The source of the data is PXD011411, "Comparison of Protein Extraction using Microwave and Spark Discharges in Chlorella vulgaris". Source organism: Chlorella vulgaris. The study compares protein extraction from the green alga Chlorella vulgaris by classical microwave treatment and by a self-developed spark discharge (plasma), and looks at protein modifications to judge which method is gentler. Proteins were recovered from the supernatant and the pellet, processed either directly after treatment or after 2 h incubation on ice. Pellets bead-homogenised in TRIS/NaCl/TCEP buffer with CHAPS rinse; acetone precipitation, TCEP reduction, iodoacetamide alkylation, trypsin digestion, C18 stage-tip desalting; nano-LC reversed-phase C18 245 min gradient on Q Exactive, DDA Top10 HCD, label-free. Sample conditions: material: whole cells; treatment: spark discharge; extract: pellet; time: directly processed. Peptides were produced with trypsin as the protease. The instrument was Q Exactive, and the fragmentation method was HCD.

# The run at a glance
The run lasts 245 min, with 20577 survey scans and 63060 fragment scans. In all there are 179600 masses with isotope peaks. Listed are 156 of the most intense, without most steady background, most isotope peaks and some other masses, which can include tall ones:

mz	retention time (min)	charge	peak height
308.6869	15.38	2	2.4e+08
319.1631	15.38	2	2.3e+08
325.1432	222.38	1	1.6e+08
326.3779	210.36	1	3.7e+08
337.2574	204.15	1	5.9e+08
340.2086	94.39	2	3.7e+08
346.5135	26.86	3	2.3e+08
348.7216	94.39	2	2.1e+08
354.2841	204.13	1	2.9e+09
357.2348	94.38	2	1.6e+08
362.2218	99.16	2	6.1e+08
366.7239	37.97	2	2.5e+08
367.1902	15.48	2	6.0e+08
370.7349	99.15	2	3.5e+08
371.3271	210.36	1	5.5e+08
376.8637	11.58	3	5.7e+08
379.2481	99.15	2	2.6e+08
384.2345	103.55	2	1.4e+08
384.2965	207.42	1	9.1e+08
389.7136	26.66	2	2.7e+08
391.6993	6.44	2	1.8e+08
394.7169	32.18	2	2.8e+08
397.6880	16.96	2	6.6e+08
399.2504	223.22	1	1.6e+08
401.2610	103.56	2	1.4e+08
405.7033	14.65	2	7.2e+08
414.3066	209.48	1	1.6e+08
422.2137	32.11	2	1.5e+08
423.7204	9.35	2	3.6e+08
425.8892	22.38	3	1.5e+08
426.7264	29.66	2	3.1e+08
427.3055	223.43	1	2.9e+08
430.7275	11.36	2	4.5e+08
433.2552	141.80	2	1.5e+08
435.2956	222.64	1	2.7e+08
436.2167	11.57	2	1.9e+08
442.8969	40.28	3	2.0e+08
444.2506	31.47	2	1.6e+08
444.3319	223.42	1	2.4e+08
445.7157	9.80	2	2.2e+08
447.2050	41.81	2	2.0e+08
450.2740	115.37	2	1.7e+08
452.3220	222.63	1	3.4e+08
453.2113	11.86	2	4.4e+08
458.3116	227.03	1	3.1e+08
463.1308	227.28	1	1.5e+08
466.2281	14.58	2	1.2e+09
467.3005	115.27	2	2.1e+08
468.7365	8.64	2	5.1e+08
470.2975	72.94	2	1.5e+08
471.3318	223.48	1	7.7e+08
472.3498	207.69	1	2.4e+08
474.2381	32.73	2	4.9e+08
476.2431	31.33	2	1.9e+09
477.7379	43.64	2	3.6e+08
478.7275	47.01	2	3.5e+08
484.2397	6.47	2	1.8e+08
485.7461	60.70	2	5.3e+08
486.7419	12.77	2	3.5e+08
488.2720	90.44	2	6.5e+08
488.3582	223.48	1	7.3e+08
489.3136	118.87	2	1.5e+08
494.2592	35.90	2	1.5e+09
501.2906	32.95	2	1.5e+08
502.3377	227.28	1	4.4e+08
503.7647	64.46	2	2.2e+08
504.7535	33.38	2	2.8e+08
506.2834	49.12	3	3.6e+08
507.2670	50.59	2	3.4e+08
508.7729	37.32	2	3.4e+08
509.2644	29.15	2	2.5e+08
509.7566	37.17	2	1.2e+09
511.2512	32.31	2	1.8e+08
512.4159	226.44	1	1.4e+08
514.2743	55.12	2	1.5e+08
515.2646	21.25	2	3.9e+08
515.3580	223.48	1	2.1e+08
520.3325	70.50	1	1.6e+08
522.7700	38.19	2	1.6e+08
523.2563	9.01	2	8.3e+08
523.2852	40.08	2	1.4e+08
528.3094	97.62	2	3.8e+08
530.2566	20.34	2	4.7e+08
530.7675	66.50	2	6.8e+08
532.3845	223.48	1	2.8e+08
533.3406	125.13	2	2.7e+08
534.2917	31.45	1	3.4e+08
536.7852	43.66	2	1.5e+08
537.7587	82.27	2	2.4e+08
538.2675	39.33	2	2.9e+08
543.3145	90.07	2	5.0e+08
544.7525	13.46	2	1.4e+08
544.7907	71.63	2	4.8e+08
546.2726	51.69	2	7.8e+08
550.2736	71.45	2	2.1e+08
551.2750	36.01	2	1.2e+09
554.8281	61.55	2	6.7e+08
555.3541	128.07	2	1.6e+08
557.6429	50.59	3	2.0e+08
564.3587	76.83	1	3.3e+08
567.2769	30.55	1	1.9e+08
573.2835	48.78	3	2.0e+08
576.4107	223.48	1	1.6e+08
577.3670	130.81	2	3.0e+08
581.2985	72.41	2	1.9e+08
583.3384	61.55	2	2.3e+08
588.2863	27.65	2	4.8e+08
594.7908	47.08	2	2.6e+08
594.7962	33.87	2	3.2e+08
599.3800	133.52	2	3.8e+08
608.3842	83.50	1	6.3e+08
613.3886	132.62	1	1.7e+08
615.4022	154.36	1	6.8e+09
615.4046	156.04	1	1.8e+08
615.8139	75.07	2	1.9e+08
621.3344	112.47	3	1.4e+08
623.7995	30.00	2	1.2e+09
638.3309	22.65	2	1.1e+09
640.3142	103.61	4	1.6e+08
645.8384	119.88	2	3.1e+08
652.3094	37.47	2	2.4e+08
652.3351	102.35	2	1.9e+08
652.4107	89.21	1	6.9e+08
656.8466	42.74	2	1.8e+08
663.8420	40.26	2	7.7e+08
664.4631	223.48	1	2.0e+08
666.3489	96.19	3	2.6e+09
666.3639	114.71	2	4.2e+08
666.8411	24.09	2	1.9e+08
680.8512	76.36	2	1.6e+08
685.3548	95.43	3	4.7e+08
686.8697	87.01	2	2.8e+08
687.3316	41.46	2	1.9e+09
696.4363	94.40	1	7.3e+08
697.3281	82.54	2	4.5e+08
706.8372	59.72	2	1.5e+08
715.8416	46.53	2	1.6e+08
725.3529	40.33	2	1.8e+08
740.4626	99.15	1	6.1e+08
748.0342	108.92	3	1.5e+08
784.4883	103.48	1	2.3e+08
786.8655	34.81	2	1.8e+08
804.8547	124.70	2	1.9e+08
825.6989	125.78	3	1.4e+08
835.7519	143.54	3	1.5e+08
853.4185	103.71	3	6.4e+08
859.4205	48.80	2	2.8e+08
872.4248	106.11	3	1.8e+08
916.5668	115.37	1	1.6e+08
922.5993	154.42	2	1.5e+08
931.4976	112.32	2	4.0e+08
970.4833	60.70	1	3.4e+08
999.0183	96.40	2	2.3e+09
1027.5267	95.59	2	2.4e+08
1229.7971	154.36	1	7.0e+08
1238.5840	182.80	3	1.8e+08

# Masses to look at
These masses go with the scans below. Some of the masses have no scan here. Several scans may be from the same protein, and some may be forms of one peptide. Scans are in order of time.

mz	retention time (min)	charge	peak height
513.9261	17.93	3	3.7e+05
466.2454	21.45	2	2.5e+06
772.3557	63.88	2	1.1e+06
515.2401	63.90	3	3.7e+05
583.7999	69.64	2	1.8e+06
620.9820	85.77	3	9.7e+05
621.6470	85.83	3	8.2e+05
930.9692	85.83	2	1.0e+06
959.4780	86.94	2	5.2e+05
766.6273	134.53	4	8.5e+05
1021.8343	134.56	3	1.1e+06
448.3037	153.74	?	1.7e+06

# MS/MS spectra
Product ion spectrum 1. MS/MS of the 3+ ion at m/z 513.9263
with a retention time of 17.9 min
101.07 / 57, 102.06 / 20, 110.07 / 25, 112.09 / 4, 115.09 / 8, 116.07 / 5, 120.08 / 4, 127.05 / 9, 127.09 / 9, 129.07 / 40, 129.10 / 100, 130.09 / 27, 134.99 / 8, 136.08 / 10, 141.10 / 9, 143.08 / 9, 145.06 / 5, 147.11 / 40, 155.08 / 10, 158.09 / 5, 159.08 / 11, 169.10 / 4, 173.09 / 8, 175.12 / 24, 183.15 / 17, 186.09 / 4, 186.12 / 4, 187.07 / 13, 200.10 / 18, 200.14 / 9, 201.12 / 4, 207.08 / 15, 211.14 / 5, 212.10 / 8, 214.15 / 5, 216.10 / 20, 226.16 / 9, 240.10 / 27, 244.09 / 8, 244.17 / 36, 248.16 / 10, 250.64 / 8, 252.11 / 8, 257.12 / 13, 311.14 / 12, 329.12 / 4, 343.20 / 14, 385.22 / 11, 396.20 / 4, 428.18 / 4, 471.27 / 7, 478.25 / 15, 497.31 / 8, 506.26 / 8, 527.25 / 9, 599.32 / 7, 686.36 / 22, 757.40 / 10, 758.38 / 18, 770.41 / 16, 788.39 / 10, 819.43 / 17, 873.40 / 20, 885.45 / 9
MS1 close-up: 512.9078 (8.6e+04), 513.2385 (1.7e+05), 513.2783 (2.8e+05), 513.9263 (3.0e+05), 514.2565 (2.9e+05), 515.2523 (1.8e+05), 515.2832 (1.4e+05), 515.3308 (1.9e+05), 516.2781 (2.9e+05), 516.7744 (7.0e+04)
Hits:
* GAQQAAQQASQQPAR | 99%
Marked peaks: 175.12 [y1+], 343.20 [y3+], 471.27 [y4+], 599.32 [y5+], 686.36 [y6+], 757.40 [y7+], 885.45 [y8+], 129.07 [b2+], 257.12 [b3+], 527.25 [b6+], 158.09 [y1-NH3+], 240.10 [b3-NH3+], 101.07 [a2+], 112.09 [immonium R-NH3]

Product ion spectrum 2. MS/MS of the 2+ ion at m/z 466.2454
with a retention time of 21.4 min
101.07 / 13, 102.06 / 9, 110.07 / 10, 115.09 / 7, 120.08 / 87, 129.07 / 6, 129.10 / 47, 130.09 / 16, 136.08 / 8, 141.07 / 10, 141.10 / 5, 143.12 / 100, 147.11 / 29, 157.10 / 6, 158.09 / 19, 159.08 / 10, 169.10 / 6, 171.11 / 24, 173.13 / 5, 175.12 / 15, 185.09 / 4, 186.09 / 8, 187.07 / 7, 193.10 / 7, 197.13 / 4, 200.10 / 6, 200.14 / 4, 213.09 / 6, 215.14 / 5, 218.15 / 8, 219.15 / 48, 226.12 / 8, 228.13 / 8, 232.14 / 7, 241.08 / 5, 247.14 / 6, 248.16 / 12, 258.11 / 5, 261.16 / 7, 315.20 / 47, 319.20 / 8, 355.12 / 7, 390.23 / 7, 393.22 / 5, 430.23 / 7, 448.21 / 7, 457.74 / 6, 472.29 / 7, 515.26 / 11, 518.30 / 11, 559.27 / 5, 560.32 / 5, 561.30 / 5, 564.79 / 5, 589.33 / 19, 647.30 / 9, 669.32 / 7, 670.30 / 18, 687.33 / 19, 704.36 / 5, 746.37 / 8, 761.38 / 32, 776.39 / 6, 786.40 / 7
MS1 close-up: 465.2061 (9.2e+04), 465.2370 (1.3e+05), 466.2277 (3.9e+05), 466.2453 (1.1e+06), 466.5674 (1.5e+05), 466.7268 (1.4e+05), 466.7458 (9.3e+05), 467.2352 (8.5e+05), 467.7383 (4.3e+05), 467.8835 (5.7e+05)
Hits:
* GLGDAGAAATK | 99%
Marked peaks: 147.11 [y1+], 248.16 [y2+], 319.20 [y3+], 390.23 [y4+], 518.30 [y6+], 589.33 [y7+], 704.36 [y8+], 761.38 [y9+], 171.11 [b2+], 228.13 [b3+], 129.10 [y1-H2O+], 130.09 [y1-NH3+], 687.33 [y8-NH3+], 143.12 [a2+], 200.14 [a3+], 200.10 [internal-AGA]

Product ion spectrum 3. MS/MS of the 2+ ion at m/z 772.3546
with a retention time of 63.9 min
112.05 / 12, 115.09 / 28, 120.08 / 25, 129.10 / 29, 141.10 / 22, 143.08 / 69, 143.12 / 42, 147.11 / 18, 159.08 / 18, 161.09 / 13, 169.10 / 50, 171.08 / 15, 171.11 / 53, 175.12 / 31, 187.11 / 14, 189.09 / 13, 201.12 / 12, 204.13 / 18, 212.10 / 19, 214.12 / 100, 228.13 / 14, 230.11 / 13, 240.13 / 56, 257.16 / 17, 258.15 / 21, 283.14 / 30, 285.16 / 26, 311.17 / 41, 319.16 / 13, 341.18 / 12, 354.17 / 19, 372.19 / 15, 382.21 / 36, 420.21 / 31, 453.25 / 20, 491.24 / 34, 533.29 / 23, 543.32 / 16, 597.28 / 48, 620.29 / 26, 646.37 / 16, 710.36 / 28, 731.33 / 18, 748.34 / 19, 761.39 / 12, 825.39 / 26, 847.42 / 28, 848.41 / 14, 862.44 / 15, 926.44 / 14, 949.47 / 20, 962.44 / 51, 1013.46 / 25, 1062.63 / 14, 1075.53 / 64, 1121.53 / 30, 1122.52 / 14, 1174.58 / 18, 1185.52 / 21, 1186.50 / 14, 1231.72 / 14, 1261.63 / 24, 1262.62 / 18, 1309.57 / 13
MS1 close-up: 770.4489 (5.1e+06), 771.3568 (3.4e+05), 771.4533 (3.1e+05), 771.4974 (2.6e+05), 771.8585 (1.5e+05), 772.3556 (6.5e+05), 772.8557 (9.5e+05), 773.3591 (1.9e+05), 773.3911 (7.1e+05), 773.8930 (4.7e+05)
Hits:
* VASTGDSTDIGAM[Oxidation]FR | 99%
Marked peaks: 175.12 [y1+], 597.28 [y5+], 710.36 [y6+], 825.39 [y7+], 926.44 [y8+], 1185.52 [y11+], 171.11 [b2+], 258.15 [b3+], 646.37 [y6-CH4SO+], 761.39 [y7-CH4SO+], 862.44 [y8-CH4SO+], 949.47 [y9-CH4SO+], 240.13 [b3-H2O+], 341.18 [b4-H2O+], 143.12 [a2+], 120.08 [immonium F]

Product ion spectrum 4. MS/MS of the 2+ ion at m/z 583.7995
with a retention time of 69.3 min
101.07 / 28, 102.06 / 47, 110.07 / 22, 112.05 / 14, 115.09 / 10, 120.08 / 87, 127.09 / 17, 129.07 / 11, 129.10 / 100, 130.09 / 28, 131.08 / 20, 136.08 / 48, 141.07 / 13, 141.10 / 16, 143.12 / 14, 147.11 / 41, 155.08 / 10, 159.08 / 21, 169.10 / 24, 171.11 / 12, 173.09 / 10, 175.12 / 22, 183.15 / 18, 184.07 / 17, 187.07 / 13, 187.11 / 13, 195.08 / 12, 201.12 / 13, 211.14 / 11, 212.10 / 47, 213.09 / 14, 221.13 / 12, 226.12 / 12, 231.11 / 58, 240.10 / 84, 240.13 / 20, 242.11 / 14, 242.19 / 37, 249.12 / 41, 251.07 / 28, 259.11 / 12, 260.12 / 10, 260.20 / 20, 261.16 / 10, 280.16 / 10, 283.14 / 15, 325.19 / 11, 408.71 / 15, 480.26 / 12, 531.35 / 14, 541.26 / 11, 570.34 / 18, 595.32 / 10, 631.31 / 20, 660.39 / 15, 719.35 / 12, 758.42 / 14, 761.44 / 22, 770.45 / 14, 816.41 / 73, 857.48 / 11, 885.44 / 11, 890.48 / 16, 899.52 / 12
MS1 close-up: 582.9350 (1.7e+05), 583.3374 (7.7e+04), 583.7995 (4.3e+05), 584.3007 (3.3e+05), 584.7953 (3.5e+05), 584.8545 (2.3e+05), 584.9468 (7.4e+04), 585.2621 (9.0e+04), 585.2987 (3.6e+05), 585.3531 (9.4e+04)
Hits:
* EFETEASIIK | 99%
Marked peaks: 147.11 [y1+], 260.20 [y2+], 531.35 [y5+], 660.39 [y6+], 761.44 [y7+], 890.48 [y8+], 129.10 [y1-H2O+], 130.09 [y1-NH3+], 242.19 [y2-H2O+], 259.11 [b2-H2O+], 102.06 [a1+], 249.12 [a2+], 120.08 [immonium F]

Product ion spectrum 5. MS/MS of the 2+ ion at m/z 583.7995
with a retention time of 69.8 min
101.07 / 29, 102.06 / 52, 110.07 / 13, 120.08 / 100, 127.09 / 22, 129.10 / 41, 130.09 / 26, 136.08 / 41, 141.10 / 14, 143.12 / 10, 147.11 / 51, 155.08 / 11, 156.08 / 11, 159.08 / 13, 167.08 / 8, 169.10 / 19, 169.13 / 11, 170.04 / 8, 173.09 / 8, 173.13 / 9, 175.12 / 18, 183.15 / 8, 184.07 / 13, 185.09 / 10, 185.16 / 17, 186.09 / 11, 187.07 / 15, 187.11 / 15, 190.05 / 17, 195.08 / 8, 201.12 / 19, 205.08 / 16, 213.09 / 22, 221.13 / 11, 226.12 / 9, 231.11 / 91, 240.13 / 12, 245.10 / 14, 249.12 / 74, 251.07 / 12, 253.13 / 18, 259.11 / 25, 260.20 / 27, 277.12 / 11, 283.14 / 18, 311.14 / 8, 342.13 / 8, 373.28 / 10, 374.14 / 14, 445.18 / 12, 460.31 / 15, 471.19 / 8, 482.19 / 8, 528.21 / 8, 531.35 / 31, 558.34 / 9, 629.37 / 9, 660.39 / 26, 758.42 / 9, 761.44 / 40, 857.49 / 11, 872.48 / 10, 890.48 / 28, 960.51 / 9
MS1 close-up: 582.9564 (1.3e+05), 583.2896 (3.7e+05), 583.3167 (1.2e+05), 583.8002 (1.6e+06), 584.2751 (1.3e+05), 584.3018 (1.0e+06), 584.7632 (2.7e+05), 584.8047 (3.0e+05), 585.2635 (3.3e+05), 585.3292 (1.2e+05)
The same precursor as scan 4. The peaks in common include scan 4's y1+, y2+, y5+, y6+, y7+ and y8+.
Hits:
* EFETEASIIK | 99%
Marked peaks: 147.11 [y1+], 260.20 [y2+], 373.28 [y3+], 460.31 [y4+], 531.35 [y5+], 660.39 [y6+], 761.44 [y7+], 890.48 [y8+], 277.12 [b2+], 129.10 [y1-H2O+], 130.09 [y1-NH3+], 872.48 [y8-H2O+], 259.11 [b2-H2O+], 102.06 [a1+], 249.12 [a2+], 159.08 [internal-AS], 173.13 [internal-SI-CO], 201.12 [internal-SI], 120.08 [immonium F]

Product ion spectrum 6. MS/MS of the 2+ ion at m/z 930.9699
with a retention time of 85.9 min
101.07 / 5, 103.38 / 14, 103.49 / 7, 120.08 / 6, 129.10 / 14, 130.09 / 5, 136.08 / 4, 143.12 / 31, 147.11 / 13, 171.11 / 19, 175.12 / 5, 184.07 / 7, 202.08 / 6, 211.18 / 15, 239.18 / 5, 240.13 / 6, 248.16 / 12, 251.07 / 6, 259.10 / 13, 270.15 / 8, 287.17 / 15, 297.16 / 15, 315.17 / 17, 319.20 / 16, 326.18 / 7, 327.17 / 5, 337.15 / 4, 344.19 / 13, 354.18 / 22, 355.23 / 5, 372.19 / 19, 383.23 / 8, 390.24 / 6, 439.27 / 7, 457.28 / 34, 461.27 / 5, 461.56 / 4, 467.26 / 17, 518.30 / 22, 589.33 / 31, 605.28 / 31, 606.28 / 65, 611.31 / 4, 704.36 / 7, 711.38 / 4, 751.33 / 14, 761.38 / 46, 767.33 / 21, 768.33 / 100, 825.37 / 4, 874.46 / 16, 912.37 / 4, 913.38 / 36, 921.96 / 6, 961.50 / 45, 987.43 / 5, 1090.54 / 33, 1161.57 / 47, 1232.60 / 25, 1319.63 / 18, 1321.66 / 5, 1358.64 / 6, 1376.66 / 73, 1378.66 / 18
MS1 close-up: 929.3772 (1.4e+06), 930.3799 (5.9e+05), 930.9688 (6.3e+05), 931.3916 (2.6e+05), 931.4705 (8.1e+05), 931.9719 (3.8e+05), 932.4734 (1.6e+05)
Hits:
* GIGSGIGSAAESLGDAGAAATK | 99%
Marked peaks: 147.11 [y1+], 248.16 [y2+], 319.20 [y3+], 390.24 [y4+], 461.27 [y5+], 518.30 [y6+], 589.33 [y7+], 704.36 [y8+], 761.38 [y9+], 874.46 [y10+], 961.50 [y11+], 1090.54 [y12+], 1161.57 [y13+], 1232.60 [y14+], 1319.63 [y15+], 1376.66 [y16+], 171.11 [b2+], 315.17 [b4+], 372.19 [b5+], 129.10 [y1-H2O+], 130.09 [y1-NH3+], 1358.64 [y16-H2O+], 297.16 [b4-H2O+], 354.18 [b5-H2O+], 467.26 [b6-H2O+], 611.31 [b8-H2O+], 143.12 [a2+], 287.17 [a4+], 344.19 [a5+], 921.96 [parent-H2O++], 184.07 [internal-GSG-H2O], 202.08 [internal-GSG]

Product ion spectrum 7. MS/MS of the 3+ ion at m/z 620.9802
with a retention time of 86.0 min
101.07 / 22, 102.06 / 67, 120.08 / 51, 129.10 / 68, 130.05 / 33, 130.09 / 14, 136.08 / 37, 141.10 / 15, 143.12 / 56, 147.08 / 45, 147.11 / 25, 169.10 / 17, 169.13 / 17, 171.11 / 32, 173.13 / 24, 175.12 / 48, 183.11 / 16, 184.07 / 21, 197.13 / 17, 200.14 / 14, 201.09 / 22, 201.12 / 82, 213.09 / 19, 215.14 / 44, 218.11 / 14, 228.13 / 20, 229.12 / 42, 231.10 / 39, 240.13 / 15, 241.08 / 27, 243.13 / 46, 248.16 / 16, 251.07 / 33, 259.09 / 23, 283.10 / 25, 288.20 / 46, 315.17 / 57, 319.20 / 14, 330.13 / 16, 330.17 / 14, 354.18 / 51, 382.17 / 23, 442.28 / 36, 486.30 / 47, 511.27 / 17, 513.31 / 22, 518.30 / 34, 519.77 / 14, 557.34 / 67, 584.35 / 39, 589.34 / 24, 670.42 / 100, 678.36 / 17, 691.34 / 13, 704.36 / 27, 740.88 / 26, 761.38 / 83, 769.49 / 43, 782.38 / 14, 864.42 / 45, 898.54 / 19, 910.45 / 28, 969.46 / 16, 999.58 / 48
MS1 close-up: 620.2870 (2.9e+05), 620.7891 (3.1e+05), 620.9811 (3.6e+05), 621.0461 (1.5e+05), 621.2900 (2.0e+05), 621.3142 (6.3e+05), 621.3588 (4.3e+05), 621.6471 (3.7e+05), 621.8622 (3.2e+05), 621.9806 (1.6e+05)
Same neutral mass as scan 6, at another charge and at about the same time. Recurring here: that scan's b4+, y1+, y2+, y3+, y6+, y7+, y8+ and y9+.
Hits:
* GIGSGIGSAAESLGDAGAAATK | 90%
Marked peaks: 147.11 [y1+], 248.16 [y2+], 319.20 [y3+], 518.30 [y6+], 589.34 [y7+], 704.36 [y8+], 761.38 [y9+], 171.11 [b2+], 228.13 [b3+], 315.17 [b4+], 129.10 [y1-H2O+], 130.09 [y1-NH3+], 354.18 [b5-H2O+], 969.46 [b12-H2O+], 143.12 [a2+], 200.14 [a3+], 330.17 [internal-ESL], 102.06 [immonium E]

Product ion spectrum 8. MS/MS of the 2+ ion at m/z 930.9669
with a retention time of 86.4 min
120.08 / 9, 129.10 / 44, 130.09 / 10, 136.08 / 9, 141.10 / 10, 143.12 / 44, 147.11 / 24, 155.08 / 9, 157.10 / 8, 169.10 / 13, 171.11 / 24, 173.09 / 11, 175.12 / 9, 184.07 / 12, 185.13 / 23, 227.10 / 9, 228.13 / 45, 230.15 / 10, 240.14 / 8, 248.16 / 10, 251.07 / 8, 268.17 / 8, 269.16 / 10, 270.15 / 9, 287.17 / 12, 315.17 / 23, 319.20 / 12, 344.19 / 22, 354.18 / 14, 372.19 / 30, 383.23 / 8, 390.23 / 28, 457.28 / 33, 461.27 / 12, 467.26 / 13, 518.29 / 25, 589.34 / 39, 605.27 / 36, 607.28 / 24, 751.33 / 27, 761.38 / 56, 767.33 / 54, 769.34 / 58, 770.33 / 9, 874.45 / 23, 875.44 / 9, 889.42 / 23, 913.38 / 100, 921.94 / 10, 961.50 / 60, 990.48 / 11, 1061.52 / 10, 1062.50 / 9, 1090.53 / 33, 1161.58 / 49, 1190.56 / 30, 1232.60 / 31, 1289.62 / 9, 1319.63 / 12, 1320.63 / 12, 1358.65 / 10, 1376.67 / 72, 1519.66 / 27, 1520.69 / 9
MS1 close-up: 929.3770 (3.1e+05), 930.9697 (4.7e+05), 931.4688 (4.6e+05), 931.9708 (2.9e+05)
The same neutral mass as scan 7, in a different charge state and at about the same time. Shared peaks include scan 7's b2+, b3+, b4+, y1+, y2+, y3+, y6+ and y9+.
Hits:
* GIGSGIGSAAESLGDAGAAATK | 99%
Marked peaks: 147.11 [y1+], 248.16 [y2+], 319.20 [y3+], 390.23 [y4+], 461.27 [y5+], 518.29 [y6+], 761.38 [y9+], 874.45 [y10+], 961.50 [y11+], 1090.53 [y12+], 1161.58 [y13+], 1232.60 [y14+], 1319.63 [y15+], 1376.67 [y16+], 171.11 [b2+], 228.13 [b3+], 315.17 [b4+], 372.19 [b5+], 129.10 [y1-H2O+], 130.09 [y1-NH3+], 230.15 [y2-H2O+], 1358.65 [y16-H2O+], 354.18 [b5-H2O+], 467.26 [b6-H2O+], 143.12 [a2+], 287.17 [a4+], 344.19 [a5+], 155.08 [internal-AT-H2O], 173.09 [internal-AT], 1320.63 [y15+ 13C]

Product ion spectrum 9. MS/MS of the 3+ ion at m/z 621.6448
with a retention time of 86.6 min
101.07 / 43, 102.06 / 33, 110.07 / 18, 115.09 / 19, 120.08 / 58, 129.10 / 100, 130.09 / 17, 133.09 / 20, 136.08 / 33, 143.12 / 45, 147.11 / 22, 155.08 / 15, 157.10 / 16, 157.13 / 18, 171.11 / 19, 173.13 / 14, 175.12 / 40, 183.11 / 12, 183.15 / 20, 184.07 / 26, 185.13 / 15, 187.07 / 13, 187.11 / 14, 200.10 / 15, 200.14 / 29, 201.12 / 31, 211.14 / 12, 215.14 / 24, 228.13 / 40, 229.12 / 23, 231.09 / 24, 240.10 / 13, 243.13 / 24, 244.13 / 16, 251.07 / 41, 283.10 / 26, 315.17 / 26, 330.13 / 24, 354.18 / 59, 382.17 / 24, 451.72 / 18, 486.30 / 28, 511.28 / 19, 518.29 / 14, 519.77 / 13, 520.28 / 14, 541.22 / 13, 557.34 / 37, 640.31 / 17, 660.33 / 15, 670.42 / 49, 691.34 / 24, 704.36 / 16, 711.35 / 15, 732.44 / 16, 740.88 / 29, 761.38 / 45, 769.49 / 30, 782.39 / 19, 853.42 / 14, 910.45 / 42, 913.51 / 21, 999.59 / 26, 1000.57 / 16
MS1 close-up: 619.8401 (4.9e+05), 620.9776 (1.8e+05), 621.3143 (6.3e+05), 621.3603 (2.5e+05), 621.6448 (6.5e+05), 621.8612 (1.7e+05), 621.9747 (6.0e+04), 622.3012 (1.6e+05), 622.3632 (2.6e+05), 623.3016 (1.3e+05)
Hits:
* GIGSGIGSAAESLGDAGAAATK selected as M+2 | 85%
* other | 15%
Marked peaks: 147.11 [y1+], 518.29 [y6+], 704.36 [y8+], 761.38 [y9+], 660.33 [y15++], 171.11 [b2+], 228.13 [b3+], 315.17 [b4+], 129.10 [y1-H2O+], 130.09 [y1-NH3+], 187.11 [y4-NH3++], 354.18 [b5-H2O+], 143.12 [a2+], 200.14 [a3+], 200.10 [internal-AGA], 244.13 [internal-AAT], 102.06 [immonium E]

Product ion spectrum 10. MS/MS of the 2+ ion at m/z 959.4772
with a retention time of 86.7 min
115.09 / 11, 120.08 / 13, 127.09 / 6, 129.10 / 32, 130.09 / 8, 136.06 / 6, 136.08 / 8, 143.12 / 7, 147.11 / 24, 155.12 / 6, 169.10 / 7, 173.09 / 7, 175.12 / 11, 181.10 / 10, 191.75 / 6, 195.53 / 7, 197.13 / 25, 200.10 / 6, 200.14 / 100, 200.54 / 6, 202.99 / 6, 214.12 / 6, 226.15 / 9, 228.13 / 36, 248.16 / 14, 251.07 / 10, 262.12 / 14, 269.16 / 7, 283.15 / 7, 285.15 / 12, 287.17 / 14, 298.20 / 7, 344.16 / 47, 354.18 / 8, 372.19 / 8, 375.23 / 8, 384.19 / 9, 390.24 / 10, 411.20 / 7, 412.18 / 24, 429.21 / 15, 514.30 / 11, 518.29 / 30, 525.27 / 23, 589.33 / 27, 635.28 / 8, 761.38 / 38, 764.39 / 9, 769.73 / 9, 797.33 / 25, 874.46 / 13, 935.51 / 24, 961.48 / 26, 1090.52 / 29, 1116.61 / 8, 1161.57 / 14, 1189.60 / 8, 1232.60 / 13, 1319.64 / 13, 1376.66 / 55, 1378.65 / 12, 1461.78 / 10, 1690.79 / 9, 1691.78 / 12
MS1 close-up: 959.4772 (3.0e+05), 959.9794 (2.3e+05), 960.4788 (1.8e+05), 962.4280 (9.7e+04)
Against scan 6, this peptide measures about 57.01 Da heavier. Shared peaks include scan 6's y7+, y9+, y10+, y12+, y13+, y14+, y15+ and y16+. Moved by the same mass: scan 6's b2+ to 228.13, b4+ to 372.19, b5+ to 429.21.
Hits:
* [Carbamidomethyl]-GIGSGIGSAAESLGDAGAAATK | 60%
* other | 40%
Marked peaks: 147.11 [y1+], 248.16 [y2+], 390.24 [y4+], 518.29 [y6+], 589.33 [y7+], 761.38 [y9+], 874.46 [y10+], 1090.52 [y12+], 1161.57 [y13+], 1232.60 [y14+], 1319.64 [y15+], 1376.66 [y16+], 228.13 [b2+], 285.15 [b3+], 372.19 [b4+], 429.21 [b5+], 129.10 [y1-H2O+], 130.09 [y1-NH3+], 354.18 [b4-H2O+], 411.20 [b5-H2O+], 200.14 [a2+], 173.09 [internal-AT], 200.10 [internal-AGA], 214.12 [internal-AAA]

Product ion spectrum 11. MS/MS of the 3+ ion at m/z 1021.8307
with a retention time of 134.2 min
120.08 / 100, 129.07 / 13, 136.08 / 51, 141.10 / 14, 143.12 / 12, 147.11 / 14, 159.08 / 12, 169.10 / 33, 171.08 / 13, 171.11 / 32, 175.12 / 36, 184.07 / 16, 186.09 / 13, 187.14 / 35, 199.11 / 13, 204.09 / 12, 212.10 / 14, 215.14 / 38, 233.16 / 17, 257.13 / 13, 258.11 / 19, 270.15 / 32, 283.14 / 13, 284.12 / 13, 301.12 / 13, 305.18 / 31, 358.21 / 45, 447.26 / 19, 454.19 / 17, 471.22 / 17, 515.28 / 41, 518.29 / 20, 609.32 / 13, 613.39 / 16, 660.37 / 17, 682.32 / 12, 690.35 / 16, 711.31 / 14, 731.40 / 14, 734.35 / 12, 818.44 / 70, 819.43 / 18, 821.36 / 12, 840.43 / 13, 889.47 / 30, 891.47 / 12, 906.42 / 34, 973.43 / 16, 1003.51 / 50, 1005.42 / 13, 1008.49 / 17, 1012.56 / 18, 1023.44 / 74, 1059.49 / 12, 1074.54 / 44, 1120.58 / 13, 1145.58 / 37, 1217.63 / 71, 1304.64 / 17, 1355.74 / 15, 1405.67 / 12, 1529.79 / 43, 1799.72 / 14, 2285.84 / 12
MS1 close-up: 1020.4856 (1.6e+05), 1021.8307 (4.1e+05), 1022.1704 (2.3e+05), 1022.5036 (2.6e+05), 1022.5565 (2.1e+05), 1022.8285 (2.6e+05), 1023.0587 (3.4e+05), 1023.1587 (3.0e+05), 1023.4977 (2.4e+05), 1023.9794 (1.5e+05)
Hits:
* GLNDALGGAASVFSGGASGAADAAANASAAAAAASAK selected as M+1 | 90%
Marked peaks: 147.11 [y1+], 305.18 [y3+], 447.26 [y5+], 518.29 [y6+], 660.37 [y8+], 731.40 [y9+], 818.44 [y10+], 889.47 [y11+], 1003.51 [y12+], 1074.54 [y13+], 1145.58 [y14+], 171.11 [b2+], 471.22 [b5+], 840.43 [b10+], 358.21 [y4-H2O+], 1059.49 [y26-H2O++], 454.19 [b5-NH3+], 143.12 [a2+], 186.09 [internal-GGA], 257.13 [internal-AAN], 258.11 [internal-AAD], 301.12 [internal-NDA], 120.08 [immonium F]

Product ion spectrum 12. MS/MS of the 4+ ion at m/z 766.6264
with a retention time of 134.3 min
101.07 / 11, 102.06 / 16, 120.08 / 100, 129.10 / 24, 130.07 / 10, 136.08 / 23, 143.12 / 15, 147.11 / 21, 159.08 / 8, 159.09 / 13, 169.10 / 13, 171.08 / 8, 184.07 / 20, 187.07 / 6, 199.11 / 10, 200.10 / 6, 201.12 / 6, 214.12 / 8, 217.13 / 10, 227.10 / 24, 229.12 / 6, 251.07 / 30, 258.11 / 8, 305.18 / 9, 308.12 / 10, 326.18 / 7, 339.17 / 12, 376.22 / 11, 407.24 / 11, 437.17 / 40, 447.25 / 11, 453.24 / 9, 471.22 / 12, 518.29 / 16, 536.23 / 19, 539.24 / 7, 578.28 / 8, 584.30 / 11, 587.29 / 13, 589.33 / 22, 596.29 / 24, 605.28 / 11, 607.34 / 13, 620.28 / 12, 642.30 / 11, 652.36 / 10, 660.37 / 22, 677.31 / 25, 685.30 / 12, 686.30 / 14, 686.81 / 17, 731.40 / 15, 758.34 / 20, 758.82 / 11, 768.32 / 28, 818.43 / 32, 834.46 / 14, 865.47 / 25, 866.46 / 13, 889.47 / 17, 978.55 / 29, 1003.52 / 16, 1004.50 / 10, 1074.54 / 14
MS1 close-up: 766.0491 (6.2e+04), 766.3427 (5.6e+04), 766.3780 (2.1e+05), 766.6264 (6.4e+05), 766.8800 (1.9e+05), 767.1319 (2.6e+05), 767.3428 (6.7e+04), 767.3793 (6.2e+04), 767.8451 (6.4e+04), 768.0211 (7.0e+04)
Hits:
* GLNDALGGAASVFSGGASGAADAAANASAAAAAASAK selected as M+1 | 90%
Marked peaks: 147.11 [y1+], 305.18 [y3+], 376.22 [y4+], 447.25 [y5+], 518.29 [y6+], 589.33 [y7+], 660.37 [y8+], 731.40 [y9+], 818.43 [y10+], 889.47 [y11+], 1003.52 [y12+], 471.22 [b5+], 584.30 [b6+], 129.10 [y1-H2O+], 201.12 [y2-NH3+], 143.12 [a2+], 200.10 [internal-GAA], 214.12 [internal-AAA], 258.11 [internal-AAD], 120.08 [immonium F]

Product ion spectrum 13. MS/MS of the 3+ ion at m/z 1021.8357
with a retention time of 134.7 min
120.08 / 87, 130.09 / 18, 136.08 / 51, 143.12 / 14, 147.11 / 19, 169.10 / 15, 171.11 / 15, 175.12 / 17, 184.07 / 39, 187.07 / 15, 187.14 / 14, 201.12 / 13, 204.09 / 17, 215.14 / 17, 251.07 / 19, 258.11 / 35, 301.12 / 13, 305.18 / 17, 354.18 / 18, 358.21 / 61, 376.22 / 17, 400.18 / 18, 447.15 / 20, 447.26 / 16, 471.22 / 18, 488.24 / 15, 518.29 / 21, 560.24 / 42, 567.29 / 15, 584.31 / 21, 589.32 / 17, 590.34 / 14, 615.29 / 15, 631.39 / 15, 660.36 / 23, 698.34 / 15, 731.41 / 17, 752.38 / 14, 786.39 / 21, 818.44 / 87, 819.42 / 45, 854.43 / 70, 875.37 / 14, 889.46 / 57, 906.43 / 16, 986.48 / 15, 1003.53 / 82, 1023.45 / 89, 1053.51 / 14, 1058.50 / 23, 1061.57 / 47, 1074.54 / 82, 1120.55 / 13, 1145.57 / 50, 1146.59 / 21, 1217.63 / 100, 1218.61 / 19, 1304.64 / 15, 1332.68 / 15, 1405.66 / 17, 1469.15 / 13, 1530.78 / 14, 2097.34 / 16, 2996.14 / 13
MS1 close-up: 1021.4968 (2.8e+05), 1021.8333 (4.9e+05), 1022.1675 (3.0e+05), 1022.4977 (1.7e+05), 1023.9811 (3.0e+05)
Hits:
* GLNDALGGAASVFSGGASGAADAAANASAAAAAASAK selected as M+1 | 99%
Marked peaks: 147.11 [y1+], 305.18 [y3+], 376.22 [y4+], 447.26 [y5+], 518.29 [y6+], 589.32 [y7+], 660.36 [y8+], 731.41 [y9+], 818.44 [y10+], 889.46 [y11+], 1003.53 [y12+], 1074.54 [y13+], 1530.78 [y19+], 171.11 [b2+], 400.18 [b4+], 471.22 [b5+], 584.31 [b6+], 698.34 [b8+], 130.09 [y1-NH3+], 201.12 [y2-NH3+], 358.21 [y4-H2O+], 986.48 [y12-NH3+], 567.29 [b6-NH3+], 143.12 [a2+], 187.07 [internal-DA], 258.11 [internal-AAD], 301.12 [internal-NDA], 120.08 [immonium F]

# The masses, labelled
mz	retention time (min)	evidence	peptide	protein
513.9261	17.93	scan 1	GAQQAAQQASQQPAR	Rhodanese domain-containing protein (A0A9D4THV5)
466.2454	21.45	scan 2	GLGDAGAAATK	Rhodanese domain-containing protein (A0A9D4THV5)
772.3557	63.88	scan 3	VASTGDSTDIGAM[Oxidation]FR	Rhodanese domain-containing protein (A0A9D4THV5)
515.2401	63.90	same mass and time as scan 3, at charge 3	VASTGDSTDIGAM[Oxidation]FR	Rhodanese domain-containing protein (A0A9D4THV5)
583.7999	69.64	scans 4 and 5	EFETEASIIK	Rhodanese domain-containing protein (A0A9D4THV5)
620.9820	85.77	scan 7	GIGSGIGSAAESLGDAGAAATK	Rhodanese domain-containing protein (A0A9D4THV5)
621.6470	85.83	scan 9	GIGSGIGSAAESLGDAGAAATK selected as M+2	Rhodanese domain-containing protein (A0A9D4THV5)
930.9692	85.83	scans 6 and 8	GIGSGIGSAAESLGDAGAAATK	Rhodanese domain-containing protein (A0A9D4THV5)
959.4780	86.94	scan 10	[Carbamidomethyl]-GIGSGIGSAAESLGDAGAAATK (uncertain)	Rhodanese domain-containing protein (A0A9D4THV5), if the peptide is right
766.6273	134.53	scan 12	GLNDALGGAASVFSGGASGAADAAANASAAAAAASAK selected as M+1	Rhodanese domain-containing protein (A0A9D4THV5)
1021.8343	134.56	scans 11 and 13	GLNDALGGAASVFSGGASGAADAAANASAAAAAASAK selected as M+1	Rhodanese domain-containing protein (A0A9D4THV5)
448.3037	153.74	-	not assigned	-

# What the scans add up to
- Scans 1, 2, 3, 4, 5, 6, 7, 8, 9, 11, 12 and 13: 6 peptides of Rhodanese domain-containing protein (D9Q98_007962, A0A9D4THV5). These scans cover residues 39-53, 201-270, 307-316 and 663-677 of its 681 residues. Scan 10 may belong here too.